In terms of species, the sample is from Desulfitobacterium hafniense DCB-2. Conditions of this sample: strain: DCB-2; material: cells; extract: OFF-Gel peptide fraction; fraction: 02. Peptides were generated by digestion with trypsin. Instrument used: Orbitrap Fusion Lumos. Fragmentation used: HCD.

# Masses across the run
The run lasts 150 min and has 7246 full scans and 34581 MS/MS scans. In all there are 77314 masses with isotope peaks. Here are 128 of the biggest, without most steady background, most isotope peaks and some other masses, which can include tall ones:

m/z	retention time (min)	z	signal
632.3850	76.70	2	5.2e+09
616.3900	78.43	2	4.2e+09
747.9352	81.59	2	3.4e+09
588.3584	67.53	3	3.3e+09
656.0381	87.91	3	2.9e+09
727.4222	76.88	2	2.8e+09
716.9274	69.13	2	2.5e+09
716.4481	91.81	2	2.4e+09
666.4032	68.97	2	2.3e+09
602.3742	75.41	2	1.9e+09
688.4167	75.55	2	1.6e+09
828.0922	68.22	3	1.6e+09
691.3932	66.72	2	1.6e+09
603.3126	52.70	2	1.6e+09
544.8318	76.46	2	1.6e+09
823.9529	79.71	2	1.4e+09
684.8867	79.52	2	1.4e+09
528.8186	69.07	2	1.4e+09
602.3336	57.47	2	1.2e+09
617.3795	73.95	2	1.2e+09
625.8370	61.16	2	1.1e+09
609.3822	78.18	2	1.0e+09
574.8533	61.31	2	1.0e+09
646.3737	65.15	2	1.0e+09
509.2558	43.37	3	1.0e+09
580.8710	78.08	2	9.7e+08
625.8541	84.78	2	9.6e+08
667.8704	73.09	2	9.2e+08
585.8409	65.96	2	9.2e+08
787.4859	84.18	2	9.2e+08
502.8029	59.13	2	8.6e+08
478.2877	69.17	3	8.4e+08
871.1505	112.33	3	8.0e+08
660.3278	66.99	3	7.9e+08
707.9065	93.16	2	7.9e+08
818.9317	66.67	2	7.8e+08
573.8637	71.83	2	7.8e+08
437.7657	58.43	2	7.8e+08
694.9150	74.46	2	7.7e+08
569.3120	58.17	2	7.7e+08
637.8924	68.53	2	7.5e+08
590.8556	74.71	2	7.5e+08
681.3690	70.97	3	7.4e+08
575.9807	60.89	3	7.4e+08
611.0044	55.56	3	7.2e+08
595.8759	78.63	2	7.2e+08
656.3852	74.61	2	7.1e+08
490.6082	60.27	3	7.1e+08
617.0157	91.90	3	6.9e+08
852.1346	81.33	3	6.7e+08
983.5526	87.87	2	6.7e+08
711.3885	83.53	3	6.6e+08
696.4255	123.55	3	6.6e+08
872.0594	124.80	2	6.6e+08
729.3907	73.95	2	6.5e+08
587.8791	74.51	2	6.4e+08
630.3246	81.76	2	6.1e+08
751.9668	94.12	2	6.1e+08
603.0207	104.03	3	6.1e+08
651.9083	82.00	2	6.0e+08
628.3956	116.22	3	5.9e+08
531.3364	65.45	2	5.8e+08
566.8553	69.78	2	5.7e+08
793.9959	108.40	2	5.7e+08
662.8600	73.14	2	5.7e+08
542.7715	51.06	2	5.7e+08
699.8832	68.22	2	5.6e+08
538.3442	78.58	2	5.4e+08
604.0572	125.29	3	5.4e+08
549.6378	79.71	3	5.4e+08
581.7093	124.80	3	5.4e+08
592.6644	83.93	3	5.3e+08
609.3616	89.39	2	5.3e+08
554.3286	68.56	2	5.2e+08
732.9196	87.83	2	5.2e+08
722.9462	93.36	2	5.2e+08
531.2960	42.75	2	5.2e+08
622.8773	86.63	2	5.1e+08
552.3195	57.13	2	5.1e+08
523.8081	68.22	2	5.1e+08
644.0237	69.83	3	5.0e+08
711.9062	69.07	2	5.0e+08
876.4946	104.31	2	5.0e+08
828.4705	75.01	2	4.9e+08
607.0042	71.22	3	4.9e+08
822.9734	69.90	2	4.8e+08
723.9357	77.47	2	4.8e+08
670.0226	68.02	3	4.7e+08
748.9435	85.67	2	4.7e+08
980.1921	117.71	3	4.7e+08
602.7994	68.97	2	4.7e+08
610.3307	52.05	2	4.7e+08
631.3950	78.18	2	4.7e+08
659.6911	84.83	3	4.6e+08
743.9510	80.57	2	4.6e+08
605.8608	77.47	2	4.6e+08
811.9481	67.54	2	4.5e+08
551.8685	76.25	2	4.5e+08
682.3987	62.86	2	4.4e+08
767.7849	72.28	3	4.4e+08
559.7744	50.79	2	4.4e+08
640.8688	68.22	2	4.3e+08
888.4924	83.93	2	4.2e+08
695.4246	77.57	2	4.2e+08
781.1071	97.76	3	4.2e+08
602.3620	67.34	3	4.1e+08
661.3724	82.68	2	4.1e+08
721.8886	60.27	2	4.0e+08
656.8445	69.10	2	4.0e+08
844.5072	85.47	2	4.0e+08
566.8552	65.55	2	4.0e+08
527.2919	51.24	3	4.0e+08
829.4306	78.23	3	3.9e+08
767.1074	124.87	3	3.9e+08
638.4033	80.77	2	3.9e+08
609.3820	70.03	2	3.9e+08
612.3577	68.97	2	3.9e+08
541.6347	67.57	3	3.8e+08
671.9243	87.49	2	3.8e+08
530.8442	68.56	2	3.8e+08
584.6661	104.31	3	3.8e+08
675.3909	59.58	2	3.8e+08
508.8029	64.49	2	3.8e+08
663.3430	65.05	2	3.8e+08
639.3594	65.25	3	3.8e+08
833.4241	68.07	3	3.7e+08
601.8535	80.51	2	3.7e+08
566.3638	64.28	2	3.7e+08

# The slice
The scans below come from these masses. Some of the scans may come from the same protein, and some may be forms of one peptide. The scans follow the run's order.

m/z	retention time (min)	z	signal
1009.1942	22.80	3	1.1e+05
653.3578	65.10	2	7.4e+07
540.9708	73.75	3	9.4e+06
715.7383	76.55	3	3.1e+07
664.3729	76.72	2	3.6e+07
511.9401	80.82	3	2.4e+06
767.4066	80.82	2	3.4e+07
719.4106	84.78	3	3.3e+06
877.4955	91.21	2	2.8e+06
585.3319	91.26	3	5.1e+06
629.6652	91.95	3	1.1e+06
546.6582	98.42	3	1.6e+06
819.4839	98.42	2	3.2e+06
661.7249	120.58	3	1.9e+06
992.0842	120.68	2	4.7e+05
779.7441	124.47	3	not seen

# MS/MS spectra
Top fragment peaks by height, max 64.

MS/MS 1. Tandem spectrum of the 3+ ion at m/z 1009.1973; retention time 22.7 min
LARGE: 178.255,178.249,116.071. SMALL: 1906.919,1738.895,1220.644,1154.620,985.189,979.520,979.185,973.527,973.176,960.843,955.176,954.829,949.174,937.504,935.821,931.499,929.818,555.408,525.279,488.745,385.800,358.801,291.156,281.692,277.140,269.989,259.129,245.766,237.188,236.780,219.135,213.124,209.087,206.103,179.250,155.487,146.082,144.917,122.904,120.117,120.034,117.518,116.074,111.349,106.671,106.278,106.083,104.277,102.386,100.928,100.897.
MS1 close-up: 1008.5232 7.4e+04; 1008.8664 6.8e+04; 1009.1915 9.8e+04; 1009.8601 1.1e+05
Interpretation: unidentified

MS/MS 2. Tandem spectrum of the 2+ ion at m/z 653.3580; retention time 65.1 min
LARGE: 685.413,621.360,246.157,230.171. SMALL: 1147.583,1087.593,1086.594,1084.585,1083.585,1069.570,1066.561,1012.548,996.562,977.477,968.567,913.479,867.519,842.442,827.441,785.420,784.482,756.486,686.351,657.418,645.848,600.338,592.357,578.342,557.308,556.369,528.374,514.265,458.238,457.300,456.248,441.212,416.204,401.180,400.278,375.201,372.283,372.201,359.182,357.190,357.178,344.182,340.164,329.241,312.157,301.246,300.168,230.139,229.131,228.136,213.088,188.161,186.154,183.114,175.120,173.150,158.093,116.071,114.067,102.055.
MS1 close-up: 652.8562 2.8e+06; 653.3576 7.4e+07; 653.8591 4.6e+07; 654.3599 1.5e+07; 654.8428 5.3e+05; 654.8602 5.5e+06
Interpretation: [TMT6plex]-VAGVEVM[Oxidation]EAR, 99%
Peak identities:
175.120,y1 +R
246.157,y2 +A
375.201,y3 +E
977.477,y9
329.241,b1 +[TMT6plex]-V
400.278,b2 +A
457.300,b3 +G
556.369,b4 +V
685.413,b5 +E
784.482,b6 +V
158.093,y1-17
229.131,y2-17
357.190,y3-18
458.238,y4-64
557.308,y5-64
686.351,y6-64
785.420,y7-64
416.204,y7-18^2+
842.442,y8-64
913.479,y9-64
867.519,b7-64
996.562,b8-64
301.246,a1
372.283,a2
528.374,a4
657.418,a5
756.486,a6
621.360,prec-64^2+
228.136,int(AGV)
357.178,int(AGVE)
102.055,immonium E
230.171,whole tag

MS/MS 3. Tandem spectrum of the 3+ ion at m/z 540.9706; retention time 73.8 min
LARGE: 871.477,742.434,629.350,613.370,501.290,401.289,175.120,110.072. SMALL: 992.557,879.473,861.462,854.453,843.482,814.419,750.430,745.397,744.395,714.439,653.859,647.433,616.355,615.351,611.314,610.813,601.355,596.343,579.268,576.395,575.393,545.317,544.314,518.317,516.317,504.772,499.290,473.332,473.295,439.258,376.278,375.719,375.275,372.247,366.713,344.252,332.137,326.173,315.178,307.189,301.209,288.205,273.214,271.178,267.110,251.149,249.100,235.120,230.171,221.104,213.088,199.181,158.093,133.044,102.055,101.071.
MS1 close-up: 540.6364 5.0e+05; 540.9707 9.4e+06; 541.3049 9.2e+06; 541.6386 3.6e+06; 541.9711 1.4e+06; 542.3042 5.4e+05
Interpretation: [TMT6plex]-AAEQLEHPDILR, 99%
Peak identities:
175.120,y1 +R
288.205,y2 +L
401.289,y3 +I
516.317,y4 +D
613.370,y5 +P
307.189,y5^2+
750.430,y6 +H
375.719,y6^2+
879.473,y7 +E
992.557,y8 +L
301.209,b1 +[TMT6plex]-A
372.247,b2 +A
501.290,b3 +E
629.350,b4 +Q
742.434,b5 +L
871.477,b6 +E
504.772,b7^2+ +H
610.813,b9^2+ +PD
158.093,y1-17
271.178,y2-17
499.290,y4-17
596.343,y5-17
366.713,y6-18^2+
861.462,y7-18
854.453,b6-17
273.214,a1
344.252,a2
473.295,a3
601.355,a4
714.439,a5
843.482,a6
213.088,int(PD)
235.120,int(HP)
249.100,int(EH-18)
267.110,int(EH)
326.173,int(PDI)
439.258,int(PDIL)
101.071,immonium Q
102.055,immonium E
110.072,immonium H
230.171,whole tag
611.314,b9^2+ isotope
Probable second peptide in the scan: [TMT6plex]-TVDAEC[Carbamidomethyl]AASLK[TMT6plex], charge 3, m/z 541.64; its peaks: y1 376.278, b3 545.317, y3 576.395, b4 616.355, y4 647.433, b5 745.397

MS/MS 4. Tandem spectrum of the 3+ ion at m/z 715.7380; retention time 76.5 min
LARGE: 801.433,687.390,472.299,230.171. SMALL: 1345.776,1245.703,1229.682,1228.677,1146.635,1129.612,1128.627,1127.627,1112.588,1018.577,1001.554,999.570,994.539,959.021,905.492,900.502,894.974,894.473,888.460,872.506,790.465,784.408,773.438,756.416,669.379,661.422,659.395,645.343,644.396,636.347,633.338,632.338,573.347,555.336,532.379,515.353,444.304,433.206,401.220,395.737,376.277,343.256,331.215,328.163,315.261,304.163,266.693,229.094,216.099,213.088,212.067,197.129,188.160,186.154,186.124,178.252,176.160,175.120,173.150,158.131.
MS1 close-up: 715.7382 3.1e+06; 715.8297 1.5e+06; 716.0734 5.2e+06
Interpretation: [TMT6plex]-LETNNVVQLDEERK[TMT6plex], 99%
Peak identities:
376.277,y1 +K[TMT6plex]
532.379,y2 +R
266.693,y2^2+
661.422,y3 +E
331.215,y3^2+
790.465,y4 +E
395.737,y4^2+
905.492,y5 +D
1018.577,y6 +L
1146.635,y7 +Q
1245.703,y8 +V
343.256,b1 +[TMT6plex]-L
472.299,b2 +E
573.347,b3 +T
687.390,b4 +N
801.433,b5 +N
900.502,b6 +V
999.570,b7 +V
1127.627,b8 +Q
515.353,y2-17
644.396,y3-17
773.438,y4-17
888.460,y5-17
1001.554,y6-17
1128.627,y7-18
1129.612,y7-17
1228.677,y8-17
555.336,b3-18
669.379,b4-18
784.408,b5-17
315.261,a1
444.304,a2
659.395,a4
872.506,a6
216.099,int(TN)
229.094,int(NN)
328.163,int(NNV)
230.171,whole tag
1229.682,y8-17 isotope

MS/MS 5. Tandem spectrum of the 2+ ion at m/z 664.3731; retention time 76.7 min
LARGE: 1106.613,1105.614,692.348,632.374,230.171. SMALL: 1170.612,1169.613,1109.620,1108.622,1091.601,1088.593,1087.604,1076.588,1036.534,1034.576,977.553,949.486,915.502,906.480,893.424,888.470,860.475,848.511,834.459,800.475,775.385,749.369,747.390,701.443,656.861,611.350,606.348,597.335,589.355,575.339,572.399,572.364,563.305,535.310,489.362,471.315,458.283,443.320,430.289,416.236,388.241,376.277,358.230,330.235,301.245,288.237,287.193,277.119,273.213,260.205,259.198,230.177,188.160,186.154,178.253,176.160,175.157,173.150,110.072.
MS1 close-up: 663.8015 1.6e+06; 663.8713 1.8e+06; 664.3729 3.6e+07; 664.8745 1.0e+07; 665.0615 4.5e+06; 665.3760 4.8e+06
Interpretation: [TMT6plex]-GEFEM[Oxidation]LK[TMT6plex], 99%
Peak identities:
376.277,y1 +K[TMT6plex]
489.362,y2 +L
287.193,b1 +[TMT6plex]-G
416.236,b2 +E
563.305,b3 +F
692.348,b4 +E
572.399,y3-64
701.443,y4-64
848.511,y5-64
977.553,y6-64
775.385,b5-64
888.470,b6-64
259.198,a1
388.241,a2
535.310,a3
632.374,prec-64^2+
230.171,whole tag

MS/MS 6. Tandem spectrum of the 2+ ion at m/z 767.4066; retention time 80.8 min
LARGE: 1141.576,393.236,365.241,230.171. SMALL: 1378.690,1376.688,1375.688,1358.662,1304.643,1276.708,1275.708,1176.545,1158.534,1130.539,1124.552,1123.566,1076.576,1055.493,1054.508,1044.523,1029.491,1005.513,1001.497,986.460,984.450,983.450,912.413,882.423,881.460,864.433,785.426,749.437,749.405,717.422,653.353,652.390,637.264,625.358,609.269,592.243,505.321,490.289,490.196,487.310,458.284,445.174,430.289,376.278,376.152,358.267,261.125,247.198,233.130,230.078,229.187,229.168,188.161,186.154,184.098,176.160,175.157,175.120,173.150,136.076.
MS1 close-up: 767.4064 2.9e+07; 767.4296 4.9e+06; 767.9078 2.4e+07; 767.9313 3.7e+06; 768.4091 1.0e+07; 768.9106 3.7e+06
Interpretation: [TMT6plex]-YPYDNFEK[TMT6plex], 99%
Peak identities:
376.278,y1 +K[TMT6plex]
505.321,y2 +E
652.390,y3 +F
881.460,y5 +DN
1044.523,y6 +Y
1141.576,y7 +P
393.236,b1 +[TMT6plex]-Y
490.289,b2 +P
653.353,b3 +Y
882.423,b5 +DN
1029.491,b6 +F
1158.534,b7 +E
358.267,y1-18
487.310,y2-18
749.405,y4-17
864.433,y5-17
1123.566,y7-18
1124.552,y7-17
365.241,a1
625.358,a3
1001.497,a6
1130.539,a7
230.078,int(DN)
233.130,int(PY-28)
261.125,int(PY)
376.152,int(PYD)
490.196,int(PYDN)
637.264,int(PYDNF)
136.076,immonium Y
230.171,whole tag

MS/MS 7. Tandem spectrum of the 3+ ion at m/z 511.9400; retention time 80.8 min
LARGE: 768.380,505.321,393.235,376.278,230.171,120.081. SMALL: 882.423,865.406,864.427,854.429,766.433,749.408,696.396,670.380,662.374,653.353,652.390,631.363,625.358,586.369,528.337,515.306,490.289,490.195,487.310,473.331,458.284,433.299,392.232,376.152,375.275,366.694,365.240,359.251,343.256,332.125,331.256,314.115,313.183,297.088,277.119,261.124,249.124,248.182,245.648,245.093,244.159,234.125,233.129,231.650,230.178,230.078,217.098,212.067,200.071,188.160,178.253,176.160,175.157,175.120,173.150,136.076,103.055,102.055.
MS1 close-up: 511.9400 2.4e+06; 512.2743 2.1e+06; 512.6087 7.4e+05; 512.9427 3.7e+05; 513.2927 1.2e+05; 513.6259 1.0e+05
Same neutral mass as scan 6, at another charge and at about the same time. Recurring here: that scan's b1, b2, b3, b5, y1, y2 and y3.
Interpretation: [TMT6plex]-YPYDNFEK[TMT6plex], 99%
Peak identities:
376.278,y1 +K[TMT6plex]
505.321,y2 +E
652.390,y3 +F
766.433,y4 +N
393.235,b1 +[TMT6plex]-Y
490.289,b2 +P
653.353,b3 +Y
768.380,b4 +D
882.423,b5 +N
359.251,y1-17
487.310,y2-18
244.159,y2-18^2+
749.408,y4-17
864.427,y5-17
365.240,a1
625.358,a3
854.429,a5
230.078,int(DN)
233.129,int(PY-28)
249.124,int(FE-28)
261.124,int(PY)
277.119,int(FE)
376.152,int(PYD)
490.195,int(PYDN)
102.055,immonium E
120.081,immonium F
136.076,immonium Y
230.171,whole tag

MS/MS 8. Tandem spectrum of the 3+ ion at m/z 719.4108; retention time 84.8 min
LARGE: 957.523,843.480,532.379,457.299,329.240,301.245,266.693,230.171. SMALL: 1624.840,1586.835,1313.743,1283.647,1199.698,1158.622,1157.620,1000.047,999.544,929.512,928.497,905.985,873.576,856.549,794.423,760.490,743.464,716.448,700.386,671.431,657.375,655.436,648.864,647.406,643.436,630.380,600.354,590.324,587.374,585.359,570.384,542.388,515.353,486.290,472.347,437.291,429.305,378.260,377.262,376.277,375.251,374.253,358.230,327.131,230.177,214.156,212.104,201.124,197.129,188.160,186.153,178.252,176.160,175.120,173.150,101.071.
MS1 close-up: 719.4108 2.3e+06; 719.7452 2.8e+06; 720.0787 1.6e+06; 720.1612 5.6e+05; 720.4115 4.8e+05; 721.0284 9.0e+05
Interpretation: [TMT6plex]-VQITGDNPNDLLDK[TMT6plex]R, 99%
Peak identities:
175.120,y1 +R
532.379,y2 +K[TMT6plex]
266.693,y2^2+
647.406,y3 +D
760.490,y4 +L
873.576,y5 +L
437.291,y5^2+
1199.698,y8 +PND
600.354,y8^2+
1313.743,y9 +N
657.375,y9^2+
1586.835,y12 +TGD
329.240,b1 +[TMT6plex]-V
457.299,b2 +Q
570.384,b3 +I
671.431,b4 +T
843.480,b6 +GD
957.523,b7 +N
1283.647,b10 +PND
1624.840,b13 +LLD
515.353,y2-17
630.380,y3-17
743.464,y4-17
856.549,y5-17
486.290,y6-17^2+
648.864,y9-17^2+
905.985,y14-17^2+
301.245,a1
429.305,a2
542.388,a3
643.436,a4
212.104,int(NP)
327.131,int(DNP)
101.071,immonium Q
230.171,whole tag

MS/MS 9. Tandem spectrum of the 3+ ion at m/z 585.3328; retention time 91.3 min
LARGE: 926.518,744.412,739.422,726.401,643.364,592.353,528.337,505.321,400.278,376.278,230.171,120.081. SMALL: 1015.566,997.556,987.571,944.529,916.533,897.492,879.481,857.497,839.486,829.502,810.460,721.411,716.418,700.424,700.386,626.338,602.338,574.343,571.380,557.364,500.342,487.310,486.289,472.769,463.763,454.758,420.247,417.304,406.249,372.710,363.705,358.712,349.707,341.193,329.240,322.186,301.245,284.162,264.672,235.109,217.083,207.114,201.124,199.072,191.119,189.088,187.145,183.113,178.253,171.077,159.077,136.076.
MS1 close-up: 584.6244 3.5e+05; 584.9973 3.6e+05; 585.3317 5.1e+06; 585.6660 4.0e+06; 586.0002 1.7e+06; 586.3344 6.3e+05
Interpretation: [TMT6plex]-VAQDTLSAFSEK[TMT6plex], 99%
Peak identities:
376.278,y1 +K[TMT6plex]
505.321,y2 +E
592.353,y3 +S
739.422,y4 +F
810.460,y5 +A
897.492,y6 +S
329.240,b1 +[TMT6plex]-V
400.278,b2 +A
528.337,b3 +Q
643.364,b4 +D
744.412,b5 +T
857.497,b6 +L
944.529,b7 +S
1015.566,b8 +A
487.310,y2-18
574.343,y3-18
721.411,y4-18
879.481,y6-18
626.338,b4-17
726.401,b5-18
839.486,b6-18
926.518,b7-18
997.556,b8-18
301.245,a1
500.342,a3
716.418,a5
829.502,a6
916.533,a7
987.571,a8
159.077,int(SA)
183.113,int(LS-18)
189.088,int(DT-28)
199.072,int(DT-18)
201.124,int(LS)
207.114,int(FS-28)
217.083,int(DT)
235.109,int(FS)
120.081,immonium F
230.171,whole tag

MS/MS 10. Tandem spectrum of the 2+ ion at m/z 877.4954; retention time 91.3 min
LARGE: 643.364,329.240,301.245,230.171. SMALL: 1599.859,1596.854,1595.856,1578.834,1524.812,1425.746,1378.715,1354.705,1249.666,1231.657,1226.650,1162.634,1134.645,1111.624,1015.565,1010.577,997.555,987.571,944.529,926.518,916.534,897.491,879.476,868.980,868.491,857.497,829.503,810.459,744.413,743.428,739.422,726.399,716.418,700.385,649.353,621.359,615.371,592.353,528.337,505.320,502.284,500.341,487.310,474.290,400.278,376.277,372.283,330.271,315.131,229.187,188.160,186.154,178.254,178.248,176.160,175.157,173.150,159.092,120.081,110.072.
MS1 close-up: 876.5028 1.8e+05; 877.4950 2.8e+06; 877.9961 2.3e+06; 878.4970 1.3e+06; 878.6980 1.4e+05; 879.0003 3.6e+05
Same neutral mass as scan 9, at another charge and at about the same time. Recurring here: that scan's b7, b8, y1, y2, y3, y4, y5 and y6.
Interpretation: [TMT6plex]-VAQDTLSAFSEK[TMT6plex], 99%
Peak identities:
376.277,y1 +K[TMT6plex]
505.320,y2 +E
592.353,y3 +S
739.422,y4 +F
810.459,y5 +A
897.491,y6 +S
1010.577,y7 +L
1111.624,y8 +T
1226.650,y9 +D
1354.705,y10 +Q
1425.746,y11 +A
329.240,b1 +[TMT6plex]-V
400.278,b2 +A
528.337,b3 +Q
643.364,b4 +D
744.413,b5 +T
857.497,b6 +L
944.529,b7 +S
1015.565,b8 +A
1162.634,b9 +F
1249.666,b10 +S
1378.715,b11 +E
487.310,y2-18
879.476,y6-18
726.399,b5-18
926.518,b7-18
997.555,b8-18
1231.657,b10-18
301.245,a1
372.283,a2
500.341,a3
615.371,a4
716.418,a5
829.503,a6
916.534,a7
987.571,a8
1134.645,a9
868.491,prec-18^2+
868.980,prec-17^2+
315.131,int(AQD)
120.081,immonium F
230.171,whole tag

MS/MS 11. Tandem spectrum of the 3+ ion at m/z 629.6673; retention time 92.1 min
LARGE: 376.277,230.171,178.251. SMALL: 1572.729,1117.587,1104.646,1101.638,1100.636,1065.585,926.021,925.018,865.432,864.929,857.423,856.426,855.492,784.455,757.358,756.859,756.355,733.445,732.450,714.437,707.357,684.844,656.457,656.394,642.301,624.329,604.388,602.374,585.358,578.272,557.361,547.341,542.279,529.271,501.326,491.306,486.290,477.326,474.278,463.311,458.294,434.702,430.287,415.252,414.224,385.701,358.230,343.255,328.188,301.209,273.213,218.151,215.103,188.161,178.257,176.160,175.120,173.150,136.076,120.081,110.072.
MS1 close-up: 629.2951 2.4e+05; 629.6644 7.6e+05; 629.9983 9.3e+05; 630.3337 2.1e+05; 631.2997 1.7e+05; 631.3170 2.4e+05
Interpretation: unknown

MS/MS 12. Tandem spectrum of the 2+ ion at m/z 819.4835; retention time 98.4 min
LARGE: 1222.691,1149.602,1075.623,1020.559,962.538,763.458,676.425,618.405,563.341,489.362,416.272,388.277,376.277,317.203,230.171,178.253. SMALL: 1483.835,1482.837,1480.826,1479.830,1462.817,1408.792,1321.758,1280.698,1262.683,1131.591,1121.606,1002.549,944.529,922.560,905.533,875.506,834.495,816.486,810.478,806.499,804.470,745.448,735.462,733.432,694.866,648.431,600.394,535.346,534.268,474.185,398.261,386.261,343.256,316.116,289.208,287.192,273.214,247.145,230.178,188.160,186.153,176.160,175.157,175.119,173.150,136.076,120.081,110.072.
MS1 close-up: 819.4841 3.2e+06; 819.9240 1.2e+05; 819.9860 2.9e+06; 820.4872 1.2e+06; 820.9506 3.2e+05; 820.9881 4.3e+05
Interpretation: [TMT6plex]-SVFLSAADEIK[TMT6plex], 99%
Peak identities:
376.277,y1 +K[TMT6plex]
489.362,y2 +I
618.405,y3 +E
733.432,y4 +D
804.470,y5 +A
875.506,y6 +A
962.538,y7 +S
1075.623,y8 +L
1222.691,y9 +F
1321.758,y10 +V
317.203,b1 +[TMT6plex]-S
416.272,b2 +V
563.341,b3 +F
676.425,b4 +L
763.458,b5 +S
834.495,b6 +A
905.533,b7 +A
1020.559,b8 +D
1149.602,b9 +E
1262.683,b10 +I
600.394,y3-18
944.529,y7-18
398.261,b2-18
745.448,b5-18
816.486,b6-18
1002.549,b8-18
1131.591,b9-18
289.208,a1
388.277,a2
535.346,a3
648.431,a4
735.462,a5
806.499,a6
1121.606,a9
810.478,prec-18^2+
247.145,int(VF)
316.116,int(ADE)
120.081,immonium F
230.171,whole tag

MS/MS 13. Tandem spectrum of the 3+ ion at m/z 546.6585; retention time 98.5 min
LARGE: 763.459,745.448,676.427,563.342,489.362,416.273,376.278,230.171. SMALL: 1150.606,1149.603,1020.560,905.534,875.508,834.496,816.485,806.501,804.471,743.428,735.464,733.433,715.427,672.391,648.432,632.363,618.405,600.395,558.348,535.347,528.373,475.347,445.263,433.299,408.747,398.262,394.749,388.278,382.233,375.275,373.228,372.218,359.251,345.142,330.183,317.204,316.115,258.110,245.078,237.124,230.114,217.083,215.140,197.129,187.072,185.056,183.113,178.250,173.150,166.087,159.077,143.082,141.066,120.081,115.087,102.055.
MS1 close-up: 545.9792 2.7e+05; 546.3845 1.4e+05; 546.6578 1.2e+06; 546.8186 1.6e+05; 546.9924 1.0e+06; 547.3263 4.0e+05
Same neutral mass as scan 12, in a different charge state and at about the same time. Shared peaks include scan 12's b8, b9, y1, y2, y3, y4, y5 and y6.
Interpretation: [TMT6plex]-SVFLSAADEIK[TMT6plex], 99%
Peak identities:
376.278,y1 +K[TMT6plex]
489.362,y2 +I
618.405,y3 +E
733.433,y4 +D
804.471,y5 +A
875.508,y6 +A
317.204,b1 +[TMT6plex]-S
416.273,b2 +V
563.342,b3 +F
676.427,b4 +L
763.459,b5 +S
834.496,b6 +A
905.534,b7 +A
1020.560,b8 +D
1149.603,b9 +E
359.251,y1-17
600.395,y3-18
715.427,y4-18
398.262,b2-18
745.448,b5-18
816.485,b6-18
388.278,a2
535.347,a3
648.432,a4
735.464,a5
806.501,a6
115.087,int(AA-28)
141.066,int(SA-18)
143.082,int(AA)
159.077,int(SA)
187.072,int(AD)
217.083,int(DE-28)
230.114,int(SAA)
245.078,int(DE)
258.110,int(AAD)
316.115,int(ADE)
345.142,int(SAAD)
102.055,immonium E
120.081,immonium F
230.171,whole tag
1150.606,b9 isotope

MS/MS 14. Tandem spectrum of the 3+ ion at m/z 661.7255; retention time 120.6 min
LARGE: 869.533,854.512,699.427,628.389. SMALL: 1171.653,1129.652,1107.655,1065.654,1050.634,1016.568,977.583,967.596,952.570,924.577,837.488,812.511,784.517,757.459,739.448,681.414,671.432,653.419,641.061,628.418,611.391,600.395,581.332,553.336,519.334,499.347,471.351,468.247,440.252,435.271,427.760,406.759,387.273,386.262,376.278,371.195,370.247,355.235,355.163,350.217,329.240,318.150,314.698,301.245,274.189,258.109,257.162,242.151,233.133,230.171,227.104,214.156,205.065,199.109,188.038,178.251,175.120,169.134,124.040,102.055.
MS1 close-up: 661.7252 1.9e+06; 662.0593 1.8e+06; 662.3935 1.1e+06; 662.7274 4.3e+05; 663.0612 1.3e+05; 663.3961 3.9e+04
Interpretation: [TMT6plex]-VGLEALGM[Oxidation]LPEQLIVR, 99%
Peak identities:
175.120,y1 +R
274.189,y2 +V
387.273,y3 +I
628.418,y5 +QL
757.459,y6 +E
854.512,y7 +P
427.760,y7^2+
967.596,y8 +L
1171.653,y10 +GM[Oxidation]
329.240,b1 +[TMT6plex]-V
386.262,b2 +G
499.347,b3 +L
628.389,b4 +E
699.427,b5 +A
812.511,b6 +L
869.533,b7 +G
1016.568,b8 +M[Oxidation]
1129.652,b9 +L
257.162,y2-17
370.247,y3-17
611.391,y5-17
739.448,y6-18
837.488,y7-17
1050.634,y9-64
1107.655,y10-64
681.414,b5-18
952.570,b8-64
1065.654,b9-64
301.245,a1
471.351,a3
600.395,a4
671.432,a5
784.517,a6
199.109,int(PE-28)
205.065,int(GM[Oxidation])
214.156,int(QL-28)
227.104,int(PE)
242.151,int(QL)
258.109,int(EQ)
318.150,int(LGM[Oxidation])
355.163,int(PEQ)
355.235,int(QLI)
371.195,int(EQL)
468.247,int(LPEQ)
581.332,int(PEQLI)
102.055,immonium E
230.171,whole tag

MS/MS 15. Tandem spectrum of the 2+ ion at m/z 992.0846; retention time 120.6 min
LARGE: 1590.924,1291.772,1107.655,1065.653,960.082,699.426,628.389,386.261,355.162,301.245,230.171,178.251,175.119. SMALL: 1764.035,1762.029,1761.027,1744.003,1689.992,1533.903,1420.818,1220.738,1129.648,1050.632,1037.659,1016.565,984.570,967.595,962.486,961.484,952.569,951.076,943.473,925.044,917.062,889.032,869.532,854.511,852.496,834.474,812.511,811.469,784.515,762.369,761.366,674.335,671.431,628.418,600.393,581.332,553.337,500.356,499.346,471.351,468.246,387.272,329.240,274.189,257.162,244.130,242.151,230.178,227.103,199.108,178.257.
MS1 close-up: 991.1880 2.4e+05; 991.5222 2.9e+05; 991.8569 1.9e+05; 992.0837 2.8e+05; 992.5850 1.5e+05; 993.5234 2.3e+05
Same neutral mass as scan 14, at another charge and at about the same time. Shared peaks include that scan's b8, b9, y1, y2, y3, y5, y7 and y8.
Interpretation: [TMT6plex]-VGLEALGM[Oxidation]LPEQLIVR, 99%
Peak identities:
175.119,y1 +R
274.189,y2 +V
387.272,y3 +I
500.356,y4 +L
628.418,y5 +Q
854.511,y7 +PE
967.595,y8 +L
329.240,b1 +[TMT6plex]-V
386.261,b2 +G
499.346,b3 +L
628.389,b4 +E
699.426,b5 +A
812.511,b6 +L
869.532,b7 +G
1016.565,b8 +M[Oxidation]
1129.648,b9 +L
257.162,y2-17
1050.632,y9-64
1107.655,y10-64
1220.738,y11-64
1291.772,y12-64
1420.818,y13-64
1533.903,y14-64
1590.924,y15-64
952.569,b8-64
1065.653,b9-64
301.245,a1
471.351,a3
600.393,a4
671.431,a5
784.515,a6
960.082,prec-64^2+
242.151,int(ALG)
355.162,int(PEQ)
468.246,int(LPEQ)
581.332,int(PEQLI)
230.171,whole tag

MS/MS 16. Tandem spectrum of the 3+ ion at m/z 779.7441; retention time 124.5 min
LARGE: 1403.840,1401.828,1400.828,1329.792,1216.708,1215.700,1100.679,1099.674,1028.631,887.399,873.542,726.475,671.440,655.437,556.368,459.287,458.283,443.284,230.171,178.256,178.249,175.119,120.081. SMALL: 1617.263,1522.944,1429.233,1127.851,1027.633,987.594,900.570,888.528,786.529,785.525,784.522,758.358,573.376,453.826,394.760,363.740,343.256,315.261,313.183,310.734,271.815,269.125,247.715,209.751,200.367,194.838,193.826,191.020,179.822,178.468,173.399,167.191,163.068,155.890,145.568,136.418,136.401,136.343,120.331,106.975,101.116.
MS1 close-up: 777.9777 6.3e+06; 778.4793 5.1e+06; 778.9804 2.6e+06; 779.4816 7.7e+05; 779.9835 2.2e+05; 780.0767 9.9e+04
Interpretation: [TMT6plex]-AAALVAFLGETLESNGM[Oxidation]ANGR, 85%; alternatively another sequence or form, 15%
Peak identities:
175.119,y1 +R
443.284,b3 +[TMT6plex]-AAA
556.368,b4 +L
655.437,b5 +V
726.475,b6 +A
873.542,b7 +F
758.358,y8-64
887.399,y9-64
120.081,immonium F
230.171,whole tag

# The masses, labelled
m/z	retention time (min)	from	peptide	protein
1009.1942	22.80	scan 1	unassigned	-
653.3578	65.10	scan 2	[TMT6plex]-VAGVEVM[Oxidation]EAR	Band 7 protein (B8FWW4)
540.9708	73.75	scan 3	[TMT6plex]-AAEQLEHPDILR	Uncharacterized protein (B8FVV1)
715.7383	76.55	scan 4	[TMT6plex]-LETNNVVQLDEERK[TMT6plex]	Band 7 protein (B8FWW4)
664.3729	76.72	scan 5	[TMT6plex]-GEFEM[Oxidation]LK[TMT6plex]	Uncharacterized protein (B8FVV1)
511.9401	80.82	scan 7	[TMT6plex]-YPYDNFEK[TMT6plex]	Band 7 protein (B8FWW4)
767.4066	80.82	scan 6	[TMT6plex]-YPYDNFEK[TMT6plex]	Band 7 protein (B8FWW4)
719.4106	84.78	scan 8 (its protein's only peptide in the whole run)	[TMT6plex]-VQITGDNPNDLLDK[TMT6plex]R	flgK (rests on one peptide)
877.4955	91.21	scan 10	[TMT6plex]-VAQDTLSAFSEK[TMT6plex]	SHOCT domain-containing protein (B8FS47)
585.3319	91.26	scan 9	[TMT6plex]-VAQDTLSAFSEK[TMT6plex]	SHOCT domain-containing protein (B8FS47)
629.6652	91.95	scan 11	unassigned	-
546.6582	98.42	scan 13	[TMT6plex]-SVFLSAADEIK[TMT6plex]	SHOCT domain-containing protein (B8FS47)
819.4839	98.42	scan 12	[TMT6plex]-SVFLSAADEIK[TMT6plex]	SHOCT domain-containing protein (B8FS47)
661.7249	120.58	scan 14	[TMT6plex]-VGLEALGM[Oxidation]LPEQLIVR	Uncharacterized protein (B8FVV1)
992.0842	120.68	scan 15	[TMT6plex]-VGLEALGM[Oxidation]LPEQLIVR	Uncharacterized protein (B8FVV1)
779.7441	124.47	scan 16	[TMT6plex]-AAALVAFLGETLESNGM[Oxidation]ANGR	Uncharacterized protein (B8FVV1)

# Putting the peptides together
- Scans 2, 4, 6 and 7: 3 peptides of Band 7 protein (Dhaf_0786, B8FWW4). These scans cover residues 153-160, 186-195 and 240-253 of its 280 residues.
- Scans 3, 5, 14, 15 and 16: 4 peptides of Uncharacterized protein (Dhaf_0672, B8FVV1). These scans cover residues 286-301, 311-322, 507-527 and 546-552 of its 552 residues.
- Scans 9, 10, 12 and 13: 2 peptides of SHOCT domain-containing protein (Dhaf_2151, B8FS47). These scans cover residues 96-107 and 120-130 of its 156 residues.